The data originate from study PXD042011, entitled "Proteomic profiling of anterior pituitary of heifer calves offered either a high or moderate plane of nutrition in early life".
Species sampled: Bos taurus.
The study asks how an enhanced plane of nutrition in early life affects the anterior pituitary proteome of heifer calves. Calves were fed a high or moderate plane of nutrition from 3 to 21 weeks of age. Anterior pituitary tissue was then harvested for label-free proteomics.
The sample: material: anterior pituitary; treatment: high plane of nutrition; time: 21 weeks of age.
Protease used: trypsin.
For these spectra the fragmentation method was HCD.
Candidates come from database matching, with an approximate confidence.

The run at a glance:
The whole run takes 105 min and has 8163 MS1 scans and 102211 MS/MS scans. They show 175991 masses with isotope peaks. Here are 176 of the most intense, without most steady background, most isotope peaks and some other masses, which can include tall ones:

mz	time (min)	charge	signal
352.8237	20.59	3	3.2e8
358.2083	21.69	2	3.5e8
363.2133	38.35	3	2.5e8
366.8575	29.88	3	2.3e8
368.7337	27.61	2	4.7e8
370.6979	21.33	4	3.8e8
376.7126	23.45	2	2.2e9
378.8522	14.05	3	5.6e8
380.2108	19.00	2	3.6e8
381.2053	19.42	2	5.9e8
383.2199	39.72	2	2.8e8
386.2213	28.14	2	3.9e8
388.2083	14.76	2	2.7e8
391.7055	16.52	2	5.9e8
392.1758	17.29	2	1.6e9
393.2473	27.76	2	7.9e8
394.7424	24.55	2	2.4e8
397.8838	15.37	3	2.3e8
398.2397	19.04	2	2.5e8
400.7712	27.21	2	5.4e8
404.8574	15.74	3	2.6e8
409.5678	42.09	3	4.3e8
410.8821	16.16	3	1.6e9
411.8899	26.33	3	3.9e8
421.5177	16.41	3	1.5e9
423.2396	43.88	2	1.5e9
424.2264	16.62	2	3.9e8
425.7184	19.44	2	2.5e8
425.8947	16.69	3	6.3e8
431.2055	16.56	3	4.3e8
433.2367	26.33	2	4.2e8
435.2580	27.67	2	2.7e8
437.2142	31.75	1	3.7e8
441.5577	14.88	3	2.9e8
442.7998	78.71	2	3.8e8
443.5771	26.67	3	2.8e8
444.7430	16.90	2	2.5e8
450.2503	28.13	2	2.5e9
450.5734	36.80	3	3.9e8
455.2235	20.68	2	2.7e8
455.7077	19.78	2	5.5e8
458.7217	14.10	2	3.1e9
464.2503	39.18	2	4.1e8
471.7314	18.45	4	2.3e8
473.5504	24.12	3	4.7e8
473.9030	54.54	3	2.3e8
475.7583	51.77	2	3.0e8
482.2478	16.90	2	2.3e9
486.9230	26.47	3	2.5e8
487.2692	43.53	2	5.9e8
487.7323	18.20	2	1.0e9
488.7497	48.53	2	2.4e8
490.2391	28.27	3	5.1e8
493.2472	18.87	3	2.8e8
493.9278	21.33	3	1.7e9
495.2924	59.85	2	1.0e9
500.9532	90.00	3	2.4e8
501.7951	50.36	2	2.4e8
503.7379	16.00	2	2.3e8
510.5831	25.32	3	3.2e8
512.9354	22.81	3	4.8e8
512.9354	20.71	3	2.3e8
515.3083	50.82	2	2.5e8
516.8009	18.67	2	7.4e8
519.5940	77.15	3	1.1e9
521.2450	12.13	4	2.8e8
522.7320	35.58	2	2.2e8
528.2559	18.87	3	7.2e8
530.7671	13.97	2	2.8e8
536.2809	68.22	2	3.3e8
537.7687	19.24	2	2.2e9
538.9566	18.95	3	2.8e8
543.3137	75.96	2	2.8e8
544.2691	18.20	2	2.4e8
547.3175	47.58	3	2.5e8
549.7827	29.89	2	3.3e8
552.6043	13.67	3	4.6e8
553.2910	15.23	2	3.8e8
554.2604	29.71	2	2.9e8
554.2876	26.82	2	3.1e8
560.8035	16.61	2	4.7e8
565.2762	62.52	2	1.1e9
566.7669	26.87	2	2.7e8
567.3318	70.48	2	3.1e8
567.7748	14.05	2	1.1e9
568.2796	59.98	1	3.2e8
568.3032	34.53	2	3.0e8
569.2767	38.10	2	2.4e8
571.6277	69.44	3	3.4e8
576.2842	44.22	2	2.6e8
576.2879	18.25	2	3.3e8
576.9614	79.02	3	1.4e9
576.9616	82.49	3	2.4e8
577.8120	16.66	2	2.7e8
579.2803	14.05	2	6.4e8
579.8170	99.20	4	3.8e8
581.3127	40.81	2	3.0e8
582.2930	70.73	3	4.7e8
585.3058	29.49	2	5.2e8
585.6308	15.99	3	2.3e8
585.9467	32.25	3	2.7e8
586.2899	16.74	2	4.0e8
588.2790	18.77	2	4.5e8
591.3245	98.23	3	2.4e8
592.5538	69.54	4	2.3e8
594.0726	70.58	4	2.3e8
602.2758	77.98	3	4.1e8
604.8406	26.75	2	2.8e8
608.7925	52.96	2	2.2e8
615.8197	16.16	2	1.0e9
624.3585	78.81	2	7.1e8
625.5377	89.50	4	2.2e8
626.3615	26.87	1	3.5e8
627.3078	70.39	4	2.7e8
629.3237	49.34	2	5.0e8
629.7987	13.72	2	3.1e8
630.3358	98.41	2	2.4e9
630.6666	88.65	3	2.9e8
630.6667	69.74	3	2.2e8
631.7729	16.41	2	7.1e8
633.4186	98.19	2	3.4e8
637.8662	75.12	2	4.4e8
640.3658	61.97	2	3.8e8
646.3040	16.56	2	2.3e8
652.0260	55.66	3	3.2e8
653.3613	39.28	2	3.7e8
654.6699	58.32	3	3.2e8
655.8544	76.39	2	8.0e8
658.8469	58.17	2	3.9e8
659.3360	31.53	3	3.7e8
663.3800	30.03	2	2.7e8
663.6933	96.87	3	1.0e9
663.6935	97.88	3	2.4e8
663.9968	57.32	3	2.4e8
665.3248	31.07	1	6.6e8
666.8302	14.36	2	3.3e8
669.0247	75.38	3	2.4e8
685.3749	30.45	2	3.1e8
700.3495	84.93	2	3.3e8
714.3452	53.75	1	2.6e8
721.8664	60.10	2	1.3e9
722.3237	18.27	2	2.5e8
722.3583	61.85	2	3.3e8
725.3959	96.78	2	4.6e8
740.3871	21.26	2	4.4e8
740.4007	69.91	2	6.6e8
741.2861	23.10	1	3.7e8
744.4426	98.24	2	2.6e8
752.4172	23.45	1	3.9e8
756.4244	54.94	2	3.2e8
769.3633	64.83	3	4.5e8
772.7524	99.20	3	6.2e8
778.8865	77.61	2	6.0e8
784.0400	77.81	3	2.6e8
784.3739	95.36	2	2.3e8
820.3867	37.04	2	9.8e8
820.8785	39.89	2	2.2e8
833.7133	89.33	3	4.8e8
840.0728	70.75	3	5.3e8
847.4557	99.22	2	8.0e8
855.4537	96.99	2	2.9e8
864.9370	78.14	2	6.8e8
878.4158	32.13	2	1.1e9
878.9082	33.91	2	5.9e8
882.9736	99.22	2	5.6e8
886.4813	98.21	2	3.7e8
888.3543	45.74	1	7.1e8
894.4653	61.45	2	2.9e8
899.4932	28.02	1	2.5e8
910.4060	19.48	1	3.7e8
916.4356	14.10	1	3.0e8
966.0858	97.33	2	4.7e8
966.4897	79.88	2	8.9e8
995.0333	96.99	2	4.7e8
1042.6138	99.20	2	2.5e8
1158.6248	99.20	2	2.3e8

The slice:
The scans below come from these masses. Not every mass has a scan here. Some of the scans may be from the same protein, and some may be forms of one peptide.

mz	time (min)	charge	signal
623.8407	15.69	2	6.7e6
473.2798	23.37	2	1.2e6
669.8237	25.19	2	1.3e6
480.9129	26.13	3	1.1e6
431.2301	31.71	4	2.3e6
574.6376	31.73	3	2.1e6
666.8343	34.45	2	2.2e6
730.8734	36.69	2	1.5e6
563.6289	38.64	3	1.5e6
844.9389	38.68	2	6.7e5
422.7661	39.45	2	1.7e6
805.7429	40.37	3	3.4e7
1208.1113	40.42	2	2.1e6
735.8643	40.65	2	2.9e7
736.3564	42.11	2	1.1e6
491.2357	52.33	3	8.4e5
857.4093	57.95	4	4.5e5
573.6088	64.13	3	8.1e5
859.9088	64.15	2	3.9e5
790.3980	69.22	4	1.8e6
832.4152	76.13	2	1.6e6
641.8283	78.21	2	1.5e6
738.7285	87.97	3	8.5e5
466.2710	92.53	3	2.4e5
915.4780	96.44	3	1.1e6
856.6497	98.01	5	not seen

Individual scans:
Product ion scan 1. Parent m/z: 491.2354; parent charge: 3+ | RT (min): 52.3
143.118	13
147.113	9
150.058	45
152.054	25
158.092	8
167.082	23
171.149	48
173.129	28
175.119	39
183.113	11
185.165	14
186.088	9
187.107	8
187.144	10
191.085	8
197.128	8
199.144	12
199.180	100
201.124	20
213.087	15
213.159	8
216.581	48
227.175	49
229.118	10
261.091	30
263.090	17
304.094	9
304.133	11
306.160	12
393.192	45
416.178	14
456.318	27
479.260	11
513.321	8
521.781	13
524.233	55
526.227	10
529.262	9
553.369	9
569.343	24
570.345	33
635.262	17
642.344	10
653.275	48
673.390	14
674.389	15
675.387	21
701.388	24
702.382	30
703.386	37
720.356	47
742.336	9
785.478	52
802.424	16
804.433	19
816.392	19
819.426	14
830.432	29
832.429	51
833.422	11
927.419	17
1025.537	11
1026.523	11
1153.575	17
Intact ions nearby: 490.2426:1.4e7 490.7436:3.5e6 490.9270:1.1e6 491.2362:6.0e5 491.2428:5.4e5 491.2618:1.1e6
Ion assignments:
175.12 y1
306.16 y2
393.19 y3
524.23 y4
653.28 y5
720.36 b6
819.43 b7
158.09 y1-NH3
635.26 y5-H2O
Assignment: KLSEFDVEMSMR (99%)
Source protein: Thimet oligopeptidase (THOP1, Q1JPJ8)

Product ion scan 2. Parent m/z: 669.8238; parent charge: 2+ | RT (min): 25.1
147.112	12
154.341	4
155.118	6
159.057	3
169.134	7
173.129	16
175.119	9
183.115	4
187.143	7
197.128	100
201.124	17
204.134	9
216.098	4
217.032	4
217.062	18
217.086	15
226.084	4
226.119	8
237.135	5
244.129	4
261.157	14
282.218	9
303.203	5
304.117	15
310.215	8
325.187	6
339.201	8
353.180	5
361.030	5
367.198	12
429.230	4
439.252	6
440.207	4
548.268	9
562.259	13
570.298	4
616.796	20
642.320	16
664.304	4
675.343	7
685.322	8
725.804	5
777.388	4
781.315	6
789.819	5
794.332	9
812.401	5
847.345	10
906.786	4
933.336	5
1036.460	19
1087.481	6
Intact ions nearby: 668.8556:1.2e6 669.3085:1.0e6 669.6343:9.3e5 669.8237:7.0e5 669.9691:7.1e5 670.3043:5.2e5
Ion assignments:
175.12 y1
562.26 y5
675.34 y6
812.40 y7
353.18 b4
664.30 b7
777.39 b8
325.19 a4
Assignment: [Gln->pyro-Glu]-QAGLSSHLSGNER (90%)
Source protein: Transforming growth factor-beta-induced protein ig-h3 (TGFBI, P55906)

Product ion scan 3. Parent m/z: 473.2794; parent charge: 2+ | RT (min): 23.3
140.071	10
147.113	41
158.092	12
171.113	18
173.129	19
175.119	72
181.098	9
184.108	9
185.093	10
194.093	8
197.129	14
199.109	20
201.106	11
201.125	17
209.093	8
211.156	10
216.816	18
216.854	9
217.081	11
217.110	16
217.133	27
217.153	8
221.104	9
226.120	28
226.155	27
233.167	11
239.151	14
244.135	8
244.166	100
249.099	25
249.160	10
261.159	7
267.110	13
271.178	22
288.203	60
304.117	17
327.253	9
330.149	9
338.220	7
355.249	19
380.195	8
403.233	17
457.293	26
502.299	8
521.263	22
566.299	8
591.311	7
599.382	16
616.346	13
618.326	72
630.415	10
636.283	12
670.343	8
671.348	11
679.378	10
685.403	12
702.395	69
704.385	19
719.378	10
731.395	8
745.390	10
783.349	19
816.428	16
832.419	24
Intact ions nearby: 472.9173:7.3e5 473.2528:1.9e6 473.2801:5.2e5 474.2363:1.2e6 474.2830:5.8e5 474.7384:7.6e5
Ion assignments:
147.11 y1
244.17 y2
685.40 y6
261.16 b2
702.40 b6
226.16 y2-H2O
233.17 a2
Assignment: LFLGRDPK (75%)
Source protein: Thimet oligopeptidase (THOP1, Q1JPJ8), if the peptide is right

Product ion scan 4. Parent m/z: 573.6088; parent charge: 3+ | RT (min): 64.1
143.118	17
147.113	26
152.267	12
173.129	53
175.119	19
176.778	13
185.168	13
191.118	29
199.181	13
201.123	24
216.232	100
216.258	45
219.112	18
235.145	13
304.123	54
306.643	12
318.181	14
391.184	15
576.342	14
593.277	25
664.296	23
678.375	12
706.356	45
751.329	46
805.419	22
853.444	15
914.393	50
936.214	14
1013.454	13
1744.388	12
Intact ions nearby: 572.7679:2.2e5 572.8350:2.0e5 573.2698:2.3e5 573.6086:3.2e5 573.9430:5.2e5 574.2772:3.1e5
Ion assignments:
147.11 y1
391.18 y3
664.30 y5
751.33 y6
914.39 y7
1013.45 y8
593.28 b5
706.36 b6
805.42 b7
318.18 internal FGI
Assignment: KMEFGIVYSC[Carbamidomethyl]LEDK (99%)
Source protein: Inositol monophosphatase 1 (IMPA1, P20456)

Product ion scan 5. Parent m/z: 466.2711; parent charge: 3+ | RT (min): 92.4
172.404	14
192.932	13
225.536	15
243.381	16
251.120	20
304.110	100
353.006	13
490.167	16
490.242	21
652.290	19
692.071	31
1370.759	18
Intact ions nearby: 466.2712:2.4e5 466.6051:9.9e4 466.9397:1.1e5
Ion assignments:
490.24 y4
Assignment: TLAQVLAPLMSPR (60%)
Source protein: Sepiapterin reductase (SPR, Q17QK8), if the peptide is right

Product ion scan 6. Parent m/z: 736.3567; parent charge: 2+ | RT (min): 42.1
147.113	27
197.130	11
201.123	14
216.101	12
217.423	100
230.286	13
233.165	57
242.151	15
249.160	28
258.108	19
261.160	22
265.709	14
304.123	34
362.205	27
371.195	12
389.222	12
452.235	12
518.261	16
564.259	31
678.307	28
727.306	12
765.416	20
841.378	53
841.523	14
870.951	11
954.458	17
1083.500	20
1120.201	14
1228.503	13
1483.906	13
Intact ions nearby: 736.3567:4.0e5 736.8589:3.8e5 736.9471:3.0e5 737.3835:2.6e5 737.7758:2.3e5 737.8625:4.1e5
Ion assignments:
147.11 y1
362.21 y3
564.26 y5
678.31 y6
841.38 y7
954.46 y8
1083.50 y9
261.16 b2
389.22 b3
518.26 b4
233.17 a2
216.10 internal SQ
242.15 internal LQ
258.11 internal QE
371.20 internal LQE
Assignment: FLQEIYNSN[Deamidated]SQK (90%); or FLQEIYN[Deamidated]SNSQK (5%)
The doubt is over which residue is modified.
Source protein: a variant or close relative of Fibrinogen gamma-B chain (FGG, P12799)

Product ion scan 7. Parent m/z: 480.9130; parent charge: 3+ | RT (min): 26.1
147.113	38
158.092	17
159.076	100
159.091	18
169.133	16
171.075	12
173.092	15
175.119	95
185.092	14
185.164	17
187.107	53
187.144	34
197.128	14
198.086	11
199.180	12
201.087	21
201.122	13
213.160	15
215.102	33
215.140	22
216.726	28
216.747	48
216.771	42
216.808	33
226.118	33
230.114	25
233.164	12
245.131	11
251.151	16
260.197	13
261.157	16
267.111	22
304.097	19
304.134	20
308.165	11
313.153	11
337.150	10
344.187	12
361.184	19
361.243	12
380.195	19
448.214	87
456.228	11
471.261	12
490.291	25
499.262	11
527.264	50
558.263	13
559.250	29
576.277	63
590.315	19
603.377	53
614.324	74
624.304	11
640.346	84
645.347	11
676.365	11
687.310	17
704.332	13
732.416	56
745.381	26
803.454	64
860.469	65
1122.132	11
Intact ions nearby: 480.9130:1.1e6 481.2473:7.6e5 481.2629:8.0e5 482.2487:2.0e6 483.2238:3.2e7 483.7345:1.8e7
Ion assignments:
175.12 y1
361.18 y3
448.21 y4
576.28 y5
704.33 y6
261.16 b2
527.26 b4
640.35 b5
158.09 y1-NH3
558.26 y5-H2O
559.25 y5-NH3
687.31 y6-NH3
233.16 a2
380.20 internal LHE
Assignment: FLHELPQQSADR (99%)
Source protein: Stimulator of interferon genes protein (STING1, Q2KI99)
Apparently also in the isolation window: TGAELETLK (2+), giving y1 147.11, b2 159.08, b3 230.11, y2 260.20, y3 361.24, y4 490.29, y6 732.42, y7 803.45, y8 860.47

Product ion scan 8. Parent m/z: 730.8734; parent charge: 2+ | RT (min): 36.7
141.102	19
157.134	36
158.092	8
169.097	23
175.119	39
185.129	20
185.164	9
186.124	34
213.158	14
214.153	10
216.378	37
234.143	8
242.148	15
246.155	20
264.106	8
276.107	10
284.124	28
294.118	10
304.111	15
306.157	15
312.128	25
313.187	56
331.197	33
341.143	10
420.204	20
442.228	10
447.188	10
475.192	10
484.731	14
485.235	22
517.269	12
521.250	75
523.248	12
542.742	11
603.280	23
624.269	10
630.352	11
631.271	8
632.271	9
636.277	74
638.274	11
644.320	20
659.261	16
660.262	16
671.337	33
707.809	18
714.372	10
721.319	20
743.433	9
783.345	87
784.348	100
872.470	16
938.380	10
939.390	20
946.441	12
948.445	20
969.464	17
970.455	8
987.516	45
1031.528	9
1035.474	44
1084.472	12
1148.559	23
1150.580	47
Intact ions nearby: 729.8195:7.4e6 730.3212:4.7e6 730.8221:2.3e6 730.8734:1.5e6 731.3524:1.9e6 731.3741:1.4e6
Ion assignments:
234.14 y2
331.20 y3
671.34 y6
948.45 y8
1035.47 y9
1148.56 y10
185.13 b2
313.19 b3
442.23 y4-NH3
157.13 a2
Assignment: AIQISYNPDQPSK (99%)
Source protein: Fibrinogen gamma-B chain (FGG, P12799)

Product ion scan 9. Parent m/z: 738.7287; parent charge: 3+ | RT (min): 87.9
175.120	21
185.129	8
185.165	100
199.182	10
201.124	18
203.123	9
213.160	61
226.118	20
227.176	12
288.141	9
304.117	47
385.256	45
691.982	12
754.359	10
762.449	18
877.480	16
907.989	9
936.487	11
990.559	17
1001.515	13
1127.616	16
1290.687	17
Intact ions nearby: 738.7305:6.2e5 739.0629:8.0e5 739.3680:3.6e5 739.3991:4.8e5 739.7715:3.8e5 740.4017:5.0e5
Ion assignments:
175.12 y1
385.26 y3
762.45 y6
877.48 y7
990.56 y8
1127.62 y9
1290.69 y10
1001.52 y17++
213.16 b2
185.17 a2
226.12 internal PQ
Assignment: LVMGGPQQLYHLDTYIPLR (90%)
Source protein: PIH1 domain-containing protein 1 (PIH1D1, Q0VCI6)

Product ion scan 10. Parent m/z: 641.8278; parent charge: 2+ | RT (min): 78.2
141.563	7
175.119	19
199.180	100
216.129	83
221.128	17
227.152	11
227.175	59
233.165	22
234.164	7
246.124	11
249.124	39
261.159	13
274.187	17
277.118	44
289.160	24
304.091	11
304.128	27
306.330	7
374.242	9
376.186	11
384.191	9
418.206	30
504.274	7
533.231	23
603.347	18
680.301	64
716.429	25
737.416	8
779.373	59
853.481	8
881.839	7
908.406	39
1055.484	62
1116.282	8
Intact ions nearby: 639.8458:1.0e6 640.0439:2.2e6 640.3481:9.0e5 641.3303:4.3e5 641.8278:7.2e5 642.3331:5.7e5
Ion assignments:
175.12 y1
779.37 y6
1055.48 y8
Assignment: VKFEM[Oxidation]EQSLR (90%)
Source protein: a variant or close relative of Keratin, type I cytoskeletal 17 (KRT17, A1L595)
Apparently also in the isolation window: LLFEVFDENR (2+), giving b2 227.18, y2 289.16, b3 374.24, y3 418.21, y4 533.23, y5 680.30, y7 908.41

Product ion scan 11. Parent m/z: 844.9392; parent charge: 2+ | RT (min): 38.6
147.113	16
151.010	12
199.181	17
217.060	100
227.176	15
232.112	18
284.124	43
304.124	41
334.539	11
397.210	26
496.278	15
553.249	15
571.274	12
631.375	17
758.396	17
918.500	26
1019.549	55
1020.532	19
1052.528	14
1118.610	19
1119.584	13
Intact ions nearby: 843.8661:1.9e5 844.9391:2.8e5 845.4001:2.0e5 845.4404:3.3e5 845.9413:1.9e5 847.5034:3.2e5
Ion assignments:
147.11 y1
631.38 y5
918.50 y8
1019.55 y9
1118.61 y10
571.27 b6
284.12 internal PAD
397.21 internal PADL
496.28 internal PADLV
Assignment: SSPADLVTATDQKVEK (90%)
Source protein: Inositol monophosphatase 1 (IMPA1, P20456)

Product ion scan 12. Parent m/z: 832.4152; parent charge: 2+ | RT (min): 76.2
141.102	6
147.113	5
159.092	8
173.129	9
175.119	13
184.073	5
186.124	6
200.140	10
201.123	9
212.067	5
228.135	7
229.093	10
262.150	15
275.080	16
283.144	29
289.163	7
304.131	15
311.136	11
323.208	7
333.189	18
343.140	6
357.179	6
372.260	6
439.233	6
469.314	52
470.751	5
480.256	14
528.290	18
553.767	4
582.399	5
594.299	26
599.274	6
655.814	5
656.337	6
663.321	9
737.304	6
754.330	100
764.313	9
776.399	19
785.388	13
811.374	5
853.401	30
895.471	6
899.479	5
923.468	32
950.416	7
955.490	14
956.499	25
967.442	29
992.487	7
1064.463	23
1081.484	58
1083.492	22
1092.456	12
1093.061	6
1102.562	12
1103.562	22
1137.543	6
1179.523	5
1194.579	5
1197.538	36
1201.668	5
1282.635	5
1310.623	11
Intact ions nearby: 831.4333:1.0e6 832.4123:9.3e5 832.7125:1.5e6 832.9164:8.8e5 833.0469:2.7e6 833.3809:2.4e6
Ion assignments:
175.12 y1
289.16 y3
528.29 y6
656.34 y7
785.39 y8
955.49 y10
1102.56 y11
201.12 b2
357.18 b4-H2O
173.13 a2
159.09 immonium W
956.50 y10 iso1
1103.56 y11 iso1
Assignment: SLSSWFGLEQPAAGGR as its M+1 isotope (90%)
Source protein: Synapse-associated protein 1 (SYAP1, G5E547)

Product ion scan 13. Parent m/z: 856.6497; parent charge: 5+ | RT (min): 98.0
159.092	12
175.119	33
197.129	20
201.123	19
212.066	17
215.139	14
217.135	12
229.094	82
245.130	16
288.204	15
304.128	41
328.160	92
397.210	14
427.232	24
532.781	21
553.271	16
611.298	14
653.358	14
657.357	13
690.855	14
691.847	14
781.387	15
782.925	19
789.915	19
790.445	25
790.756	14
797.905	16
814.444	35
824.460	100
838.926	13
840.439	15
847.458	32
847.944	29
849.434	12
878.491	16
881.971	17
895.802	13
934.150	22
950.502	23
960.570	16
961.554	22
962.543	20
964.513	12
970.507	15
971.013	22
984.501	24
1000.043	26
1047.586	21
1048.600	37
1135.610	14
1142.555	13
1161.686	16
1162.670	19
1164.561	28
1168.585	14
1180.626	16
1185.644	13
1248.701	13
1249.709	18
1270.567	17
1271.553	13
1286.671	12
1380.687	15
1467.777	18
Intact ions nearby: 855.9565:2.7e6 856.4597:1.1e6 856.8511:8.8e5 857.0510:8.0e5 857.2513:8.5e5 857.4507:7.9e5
Ion assignments:
175.12 y1
532.78 y9++
653.36 y11++
789.92 y14++
881.97 y16++
950.50 y17++
1000.04 y18++
1185.64 y22++
790.76 y22+++
814.44 y23+++
1286.67 y24++
895.80 y25+++
934.15 y26+++
229.09 b2
328.16 b3
427.23 b4
984.50 b9
1180.63 b11
1380.69 b13
690.86 b13++
797.91 b15++
212.07 b2-NH3
611.30 internal PVAEVD
Assignment: NNVVSVNKEPVAEVDIMATNGVVHAISSVLQPPANRPQER (90%)
Source protein: Transforming growth factor-beta-induced protein ig-h3 (TGFBI, P55906)

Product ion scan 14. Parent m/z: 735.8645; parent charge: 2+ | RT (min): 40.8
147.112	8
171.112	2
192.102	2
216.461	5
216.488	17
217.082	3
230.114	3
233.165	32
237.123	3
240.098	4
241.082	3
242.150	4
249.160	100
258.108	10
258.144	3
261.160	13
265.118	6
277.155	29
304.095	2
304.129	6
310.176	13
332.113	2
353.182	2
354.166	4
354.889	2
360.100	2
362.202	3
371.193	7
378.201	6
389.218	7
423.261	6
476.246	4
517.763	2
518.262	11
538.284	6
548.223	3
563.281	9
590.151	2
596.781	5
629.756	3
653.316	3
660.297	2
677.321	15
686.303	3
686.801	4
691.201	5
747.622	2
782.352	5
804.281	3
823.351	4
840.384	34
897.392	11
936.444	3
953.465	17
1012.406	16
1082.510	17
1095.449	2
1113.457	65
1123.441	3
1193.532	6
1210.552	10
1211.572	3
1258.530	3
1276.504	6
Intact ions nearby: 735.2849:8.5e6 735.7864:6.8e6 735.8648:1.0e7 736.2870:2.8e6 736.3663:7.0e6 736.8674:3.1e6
Compared with scan 6, this peptide measures about 0.98 Da lighter. Recurring here: that scan's b2, b3, b4, y1 and y3. Moved by the same mass: that scan's y5 to 563.28, y6 to 677.32, y7 to 840.38, y8 to 953.47, y9 to 1082.51.
Ion assignments:
147.11 y1
362.20 y3
476.25 y4
563.28 y5
677.32 y6
840.38 y7
953.47 y8
1082.51 y9
261.16 b2
389.22 b3
518.26 b4
258.14 y2-NH3
660.30 y6-NH3
823.35 y7-NH3
936.44 y8-NH3
1193.53 y10-NH3
596.78 y10-H2O++
233.17 a2
353.18 internal LQE-H2O
371.19 internal LQE
Assignment: FLQEIYNSNSQK (99%)
Source protein: a variant or close relative of Fibrinogen gamma-B chain (FGG, P12799)

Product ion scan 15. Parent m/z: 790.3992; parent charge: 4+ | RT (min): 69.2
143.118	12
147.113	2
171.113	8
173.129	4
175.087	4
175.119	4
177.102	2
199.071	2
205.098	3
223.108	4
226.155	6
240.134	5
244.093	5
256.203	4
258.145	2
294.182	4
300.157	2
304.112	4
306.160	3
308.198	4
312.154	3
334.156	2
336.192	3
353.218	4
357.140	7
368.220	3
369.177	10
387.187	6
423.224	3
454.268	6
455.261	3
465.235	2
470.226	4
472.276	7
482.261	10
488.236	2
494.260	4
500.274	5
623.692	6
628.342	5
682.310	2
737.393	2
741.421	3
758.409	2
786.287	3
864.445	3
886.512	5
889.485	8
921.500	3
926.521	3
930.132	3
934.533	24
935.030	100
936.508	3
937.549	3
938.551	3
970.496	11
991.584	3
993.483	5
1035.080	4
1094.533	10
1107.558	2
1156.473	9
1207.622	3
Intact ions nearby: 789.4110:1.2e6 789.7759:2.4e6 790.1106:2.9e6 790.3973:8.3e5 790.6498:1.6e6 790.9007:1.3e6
Ion assignments:
175.12 y1
758.41 y8
970.50 y10
1107.56 y11
494.26 y14+++
889.49 y17++
930.13 y27+++
1156.47 b11
682.31 b13-H2O++
Assignment: [Acetyl]-AEKPGQDADSDPKPTVLFLHPDLGVGGAER (90%)
Source protein: Alpha-1,3/1,6-mannosyltransferase ALG2 (ALG2, A0AAA9T9B7)
Apparently also in the isolation window: GLESLPPLRPQQNPVLPVAGER (3+), giving b2 171.11, b3 300.16, b4 387.19, b5 500.27, y6 628.34, y7 741.42, y9 937.55

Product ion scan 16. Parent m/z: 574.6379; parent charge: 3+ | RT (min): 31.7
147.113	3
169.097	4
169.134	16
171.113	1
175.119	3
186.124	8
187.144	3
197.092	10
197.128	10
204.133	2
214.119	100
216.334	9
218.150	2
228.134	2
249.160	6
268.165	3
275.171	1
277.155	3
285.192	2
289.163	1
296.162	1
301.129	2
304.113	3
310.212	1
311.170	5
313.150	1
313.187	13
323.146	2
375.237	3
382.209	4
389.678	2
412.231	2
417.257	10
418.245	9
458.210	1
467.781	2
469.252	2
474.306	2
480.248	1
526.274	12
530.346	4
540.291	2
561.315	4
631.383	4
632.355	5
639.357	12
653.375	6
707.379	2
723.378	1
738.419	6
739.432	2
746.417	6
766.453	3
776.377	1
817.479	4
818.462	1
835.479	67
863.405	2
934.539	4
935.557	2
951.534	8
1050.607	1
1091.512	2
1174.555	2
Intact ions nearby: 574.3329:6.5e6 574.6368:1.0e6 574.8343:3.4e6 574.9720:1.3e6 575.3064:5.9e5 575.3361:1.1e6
Ion assignments:
147.11 y1
417.26 y4
530.35 y5
631.38 y6
746.42 y7
723.38 y13++
277.16 b2
863.41 b7
1091.51 b9
1174.56 b10-H2O
249.16 a2
Assignment: YLYHGQTLDTLGGRK (90%)
Source protein: Transforming growth factor-beta-induced protein ig-h3 (TGFBI, P55906)
Apparently also in the isolation window: VNVPVIGGHAGK (2+), giving y2 204.13, b2 214.12, y3 275.17, b3 313.19, y4 412.23, y5 469.25, y6 526.27, y7 639.36, y9 835.48

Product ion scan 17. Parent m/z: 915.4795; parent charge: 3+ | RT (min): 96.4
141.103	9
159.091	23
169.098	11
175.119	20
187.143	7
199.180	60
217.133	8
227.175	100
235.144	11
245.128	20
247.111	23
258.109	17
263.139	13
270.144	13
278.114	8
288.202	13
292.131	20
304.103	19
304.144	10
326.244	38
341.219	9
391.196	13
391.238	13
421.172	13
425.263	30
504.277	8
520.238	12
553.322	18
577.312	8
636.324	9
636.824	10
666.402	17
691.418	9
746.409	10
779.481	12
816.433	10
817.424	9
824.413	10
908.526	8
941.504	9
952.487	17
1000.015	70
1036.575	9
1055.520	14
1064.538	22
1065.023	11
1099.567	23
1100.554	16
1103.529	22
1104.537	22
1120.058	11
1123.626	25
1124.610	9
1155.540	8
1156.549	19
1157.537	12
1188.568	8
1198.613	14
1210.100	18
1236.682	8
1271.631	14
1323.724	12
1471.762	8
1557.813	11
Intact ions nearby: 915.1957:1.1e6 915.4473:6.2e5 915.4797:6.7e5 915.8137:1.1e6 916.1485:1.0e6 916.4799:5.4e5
Ion assignments:
175.12 y1
288.20 y2
425.26 y3
553.32 y4
666.40 y5
779.48 y6
908.53 y7
1036.58 y8
1123.63 y9
1236.68 y10
1323.72 y11
1557.81 y13
1000.02 y18++
1064.54 y19++
1210.10 y21++
227.18 b2
326.24 b3
746.41 b6
1100.55 b10
1055.52 y19-H2O++
1120.06 y20-NH3++
199.18 a2
141.10 internal PA-CO
169.10 internal PA
235.14 internal VY-CO
258.11 internal QE
263.14 internal VY
292.13 internal YQ
391.20 internal VYQ
421.17 internal YQE
520.24 internal VYQE
Assignment: LIVYQEPAEGSSFSLSQEILQHLR (99%)
Source protein: Stimulator of interferon genes protein (STING1, Q2KI99)

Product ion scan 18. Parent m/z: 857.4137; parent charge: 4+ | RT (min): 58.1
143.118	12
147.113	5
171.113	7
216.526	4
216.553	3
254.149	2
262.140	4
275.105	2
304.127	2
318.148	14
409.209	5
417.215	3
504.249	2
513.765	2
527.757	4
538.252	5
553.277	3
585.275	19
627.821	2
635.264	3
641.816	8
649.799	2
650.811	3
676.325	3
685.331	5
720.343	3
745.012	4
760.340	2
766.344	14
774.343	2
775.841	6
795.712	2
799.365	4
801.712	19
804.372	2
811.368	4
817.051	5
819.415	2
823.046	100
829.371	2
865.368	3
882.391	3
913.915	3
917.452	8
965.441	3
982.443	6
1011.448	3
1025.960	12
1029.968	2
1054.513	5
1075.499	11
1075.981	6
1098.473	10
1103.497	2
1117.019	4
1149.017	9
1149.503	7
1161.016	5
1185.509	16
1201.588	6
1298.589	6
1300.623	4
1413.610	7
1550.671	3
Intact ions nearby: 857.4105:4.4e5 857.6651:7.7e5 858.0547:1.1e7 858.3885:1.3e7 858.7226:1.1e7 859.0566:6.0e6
Ion assignments:
720.34 y6
819.42 y7
829.37 b8
811.37 b8-H2O
766.34 b14-NH3++
Assignment: HGMALTSMYQNSNIQIHHYPNGIVTVNC[Carbamidomethyl]AR (60%)
Source protein: Transforming growth factor-beta-induced protein ig-h3 (TGFBI, P55906), if the peptide is right

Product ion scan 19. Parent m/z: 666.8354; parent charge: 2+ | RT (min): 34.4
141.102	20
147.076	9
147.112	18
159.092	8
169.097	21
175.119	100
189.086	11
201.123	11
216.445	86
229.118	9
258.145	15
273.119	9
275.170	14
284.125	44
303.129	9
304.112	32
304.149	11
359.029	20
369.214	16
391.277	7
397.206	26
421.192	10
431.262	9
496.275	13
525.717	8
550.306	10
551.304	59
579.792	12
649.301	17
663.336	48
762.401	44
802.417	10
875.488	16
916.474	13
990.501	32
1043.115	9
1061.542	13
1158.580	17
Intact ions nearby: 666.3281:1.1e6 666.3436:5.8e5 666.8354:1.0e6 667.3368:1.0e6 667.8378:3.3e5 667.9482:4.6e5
Against scan 11, this peptide measures about 356.21 Da lighter. Recurring here: scan 11's y1. Moved by the same mass: that scan's y5 to 275.17 (y2 here), y9 to 663.34 (y6 here), y10 to 762.40 (y7 here).
Ion assignments:
147.11 y1
275.17 y2
663.34 y6
762.40 y7
875.49 y8
990.50 y9
1061.54 y10
1158.58 y11
579.79 y11++
258.15 y2-NH3
147.08 a2
284.13 internal PAD
397.21 internal PADL
496.28 internal PADLV
Assignment: SSPADLVTATDQK (99%)
Source protein: Inositol monophosphatase 1 (IMPA1, P20456)

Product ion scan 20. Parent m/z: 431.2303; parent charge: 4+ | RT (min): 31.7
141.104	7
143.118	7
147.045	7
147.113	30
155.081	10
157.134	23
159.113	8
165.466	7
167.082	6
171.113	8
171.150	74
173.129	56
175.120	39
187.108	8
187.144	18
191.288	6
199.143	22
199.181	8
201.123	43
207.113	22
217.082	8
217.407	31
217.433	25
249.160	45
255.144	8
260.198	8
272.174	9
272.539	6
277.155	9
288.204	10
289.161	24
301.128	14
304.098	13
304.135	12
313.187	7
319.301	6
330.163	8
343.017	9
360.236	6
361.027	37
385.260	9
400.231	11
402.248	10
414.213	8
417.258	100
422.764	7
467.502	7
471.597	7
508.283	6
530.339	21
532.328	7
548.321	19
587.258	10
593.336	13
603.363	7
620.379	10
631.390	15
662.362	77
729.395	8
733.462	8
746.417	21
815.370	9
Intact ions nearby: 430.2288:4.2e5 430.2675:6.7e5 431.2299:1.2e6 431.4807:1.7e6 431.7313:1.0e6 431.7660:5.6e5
Same neutral mass as scan 16, in a different charge state and at about the same time. Recurring here: scan 16's b2, y1, y4, y5, y6 and y7.
Ion assignments:
147.11 y1
360.24 y3
417.26 y4
530.34 y5
631.39 y6
746.42 y7
277.16 b2
400.23 y4-NH3
729.40 y7-NH3
249.16 a2
414.21 internal LYH
Assignment: YLYHGQTLDTLGGRK (99%)
Source protein: Transforming growth factor-beta-induced protein ig-h3 (TGFBI, P55906)

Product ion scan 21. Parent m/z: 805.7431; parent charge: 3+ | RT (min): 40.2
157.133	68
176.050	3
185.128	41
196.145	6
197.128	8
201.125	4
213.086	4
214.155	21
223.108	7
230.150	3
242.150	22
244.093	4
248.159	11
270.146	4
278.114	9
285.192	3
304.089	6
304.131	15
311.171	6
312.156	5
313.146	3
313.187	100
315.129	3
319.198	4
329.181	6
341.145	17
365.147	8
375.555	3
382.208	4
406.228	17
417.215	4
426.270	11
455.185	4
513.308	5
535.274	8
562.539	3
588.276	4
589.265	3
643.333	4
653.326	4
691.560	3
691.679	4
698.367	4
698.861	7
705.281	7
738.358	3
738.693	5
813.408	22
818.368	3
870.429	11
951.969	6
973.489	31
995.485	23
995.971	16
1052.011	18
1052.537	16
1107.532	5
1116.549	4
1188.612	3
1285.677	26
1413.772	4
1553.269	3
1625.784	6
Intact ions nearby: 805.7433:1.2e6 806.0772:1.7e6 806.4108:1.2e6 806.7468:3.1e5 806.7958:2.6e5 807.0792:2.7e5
Compared with scan 8, this peptide measures about 954.48 Da heavier. Shared peaks include scan 8's b2 and b3. Shifted by that mass: that scan's y2 to 1188.61 (y11 here), y3 to 1285.68 (y12 here), y6 to 1625.78 (y15 here).
Ion assignments:
248.16 y2
319.20 y3
406.23 y4
535.27 y5
973.49 y9
1188.61 y11
1285.68 y12
643.33 y12++
1625.78 y15
813.41 y15++
870.43 y16++
951.97 y17++
995.49 y18++
1052.01 y19++
185.13 b2
313.19 b3
426.27 b4
513.31 b5
230.15 y2-H2O
698.37 y13-H2O++
698.86 y13-NH3++
1107.53 y20-NH3++
157.13 a2
285.19 a3
201.13 internal IS
213.09 internal PD
214.16 internal IQ-CO
242.15 internal IQ
244.09 internal DQ
278.11 internal YN
311.17 internal QIS-H2O
329.18 internal QIS
341.15 internal PDQ
365.15 internal SYN
455.19 internal NPDQ
653.33 internal PDQPSK
Assignment: AIQISYNPDQPSKPNNIESATK (99%)
Source protein: Fibrinogen gamma-B chain (FGG, P12799)

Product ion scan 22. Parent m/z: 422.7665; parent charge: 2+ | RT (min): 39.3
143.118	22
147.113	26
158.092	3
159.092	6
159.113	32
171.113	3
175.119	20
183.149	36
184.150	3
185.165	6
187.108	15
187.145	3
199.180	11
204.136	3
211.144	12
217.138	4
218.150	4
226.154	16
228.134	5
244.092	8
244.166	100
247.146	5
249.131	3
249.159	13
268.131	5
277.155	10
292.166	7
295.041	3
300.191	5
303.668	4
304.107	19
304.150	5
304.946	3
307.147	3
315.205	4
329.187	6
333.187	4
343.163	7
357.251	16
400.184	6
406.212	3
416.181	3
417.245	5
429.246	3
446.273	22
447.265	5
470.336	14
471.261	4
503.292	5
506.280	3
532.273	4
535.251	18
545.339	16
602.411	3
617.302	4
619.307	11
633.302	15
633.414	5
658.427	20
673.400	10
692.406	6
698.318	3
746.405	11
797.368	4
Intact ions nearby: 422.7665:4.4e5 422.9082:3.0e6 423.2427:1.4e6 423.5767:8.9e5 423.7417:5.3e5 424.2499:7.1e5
Ion assignments:
175.12 y1
333.19 y3
446.27 y4
545.34 y5
658.43 y6
187.11 b2
300.19 b3
158.09 y1-NH3
429.25 y4-NH3
159.11 a2
Assignment: SVLVLSAR (99%)
Source protein: Sepiapterin reductase (SPR, Q17QK8)

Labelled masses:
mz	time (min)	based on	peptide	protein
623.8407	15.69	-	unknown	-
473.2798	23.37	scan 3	LFLGRDPK (uncertain)	THOP1, if the peptide is right
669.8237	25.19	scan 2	[Gln->pyro-Glu]-QAGLSSHLSGNER	TGFBI
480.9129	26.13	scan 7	FLHELPQQSADR	STING1
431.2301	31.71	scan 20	YLYHGQTLDTLGGRK	TGFBI
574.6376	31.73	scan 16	YLYHGQTLDTLGGRK	TGFBI
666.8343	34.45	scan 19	SSPADLVTATDQK	IMPA1
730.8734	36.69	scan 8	AIQISYNPDQPSK	FGG
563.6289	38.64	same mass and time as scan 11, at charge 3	SSPADLVTATDQKVEK	IMPA1
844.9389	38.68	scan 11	SSPADLVTATDQKVEK	IMPA1
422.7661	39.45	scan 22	SVLVLSAR	SPR
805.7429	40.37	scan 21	AIQISYNPDQPSKPNNIESATK	FGG
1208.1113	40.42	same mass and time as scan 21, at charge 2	AIQISYNPDQPSKPNNIESATK	FGG
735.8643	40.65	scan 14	FLQEIYNSNSQK	a variant or close relative of FGG
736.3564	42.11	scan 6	FLQEIYNSN[Deamidated]SQK (site uncertain)	a variant or close relative of FGG
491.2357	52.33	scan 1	KLSEFDVEMSMR	THOP1
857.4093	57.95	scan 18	HGMALTSMYQNSNIQIHHYPNGIVTVNC[Carbamidomethyl]AR (uncertain)	TGFBI, if the peptide is right
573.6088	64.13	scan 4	KMEFGIVYSC[Carbamidomethyl]LEDK	IMPA1
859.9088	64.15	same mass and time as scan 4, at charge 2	KMEFGIVYSC[Carbamidomethyl]LEDK	IMPA1
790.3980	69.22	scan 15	[Acetyl]-AEKPGQDADSDPKPTVLFLHPDLGVGGAER	ALG2
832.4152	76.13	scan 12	SLSSWFGLEQPAAGGR as its M+1 isotope	SYAP1
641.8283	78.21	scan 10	VKFEM[Oxidation]EQSLR	a variant or close relative of KRT17
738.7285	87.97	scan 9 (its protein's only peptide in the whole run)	LVMGGPQQLYHLDTYIPLR	PIH1D1 (rests on one peptide)
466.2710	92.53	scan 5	TLAQVLAPLMSPR (uncertain)	SPR, if the peptide is right
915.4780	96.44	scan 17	LIVYQEPAEGSSFSLSQEILQHLR	STING1
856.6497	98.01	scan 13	NNVVSVNKEPVAEVDIMATNGVVHAISSVLQPPANRPQER	TGFBI

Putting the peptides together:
- Scans 2, 13, 16 and 20: 3 peptides of Transforming growth factor-beta-induced protein ig-h3 (TGFBI, P55906). These scans cover residues 397-409, 448-462 and 603-642 of its 683 residues. Scan 18 may belong here too.
- Scans 4, 11 and 19: 3 peptides of Inositol monophosphatase 1 (IMPA1, P20456). These scans cover residues 37-52 and 116-129 of its 277 residues.
- Scans 6, 8, 14 and 21: 3 peptides of Fibrinogen gamma-B chain (FGG, P12799) or of its close relatives.
- Scans 7 and 17: 2 peptides of Stimulator of interferon genes protein (STING1, Q2KI99). These scans cover residues 221-232 and 311-334 of its 378 residues.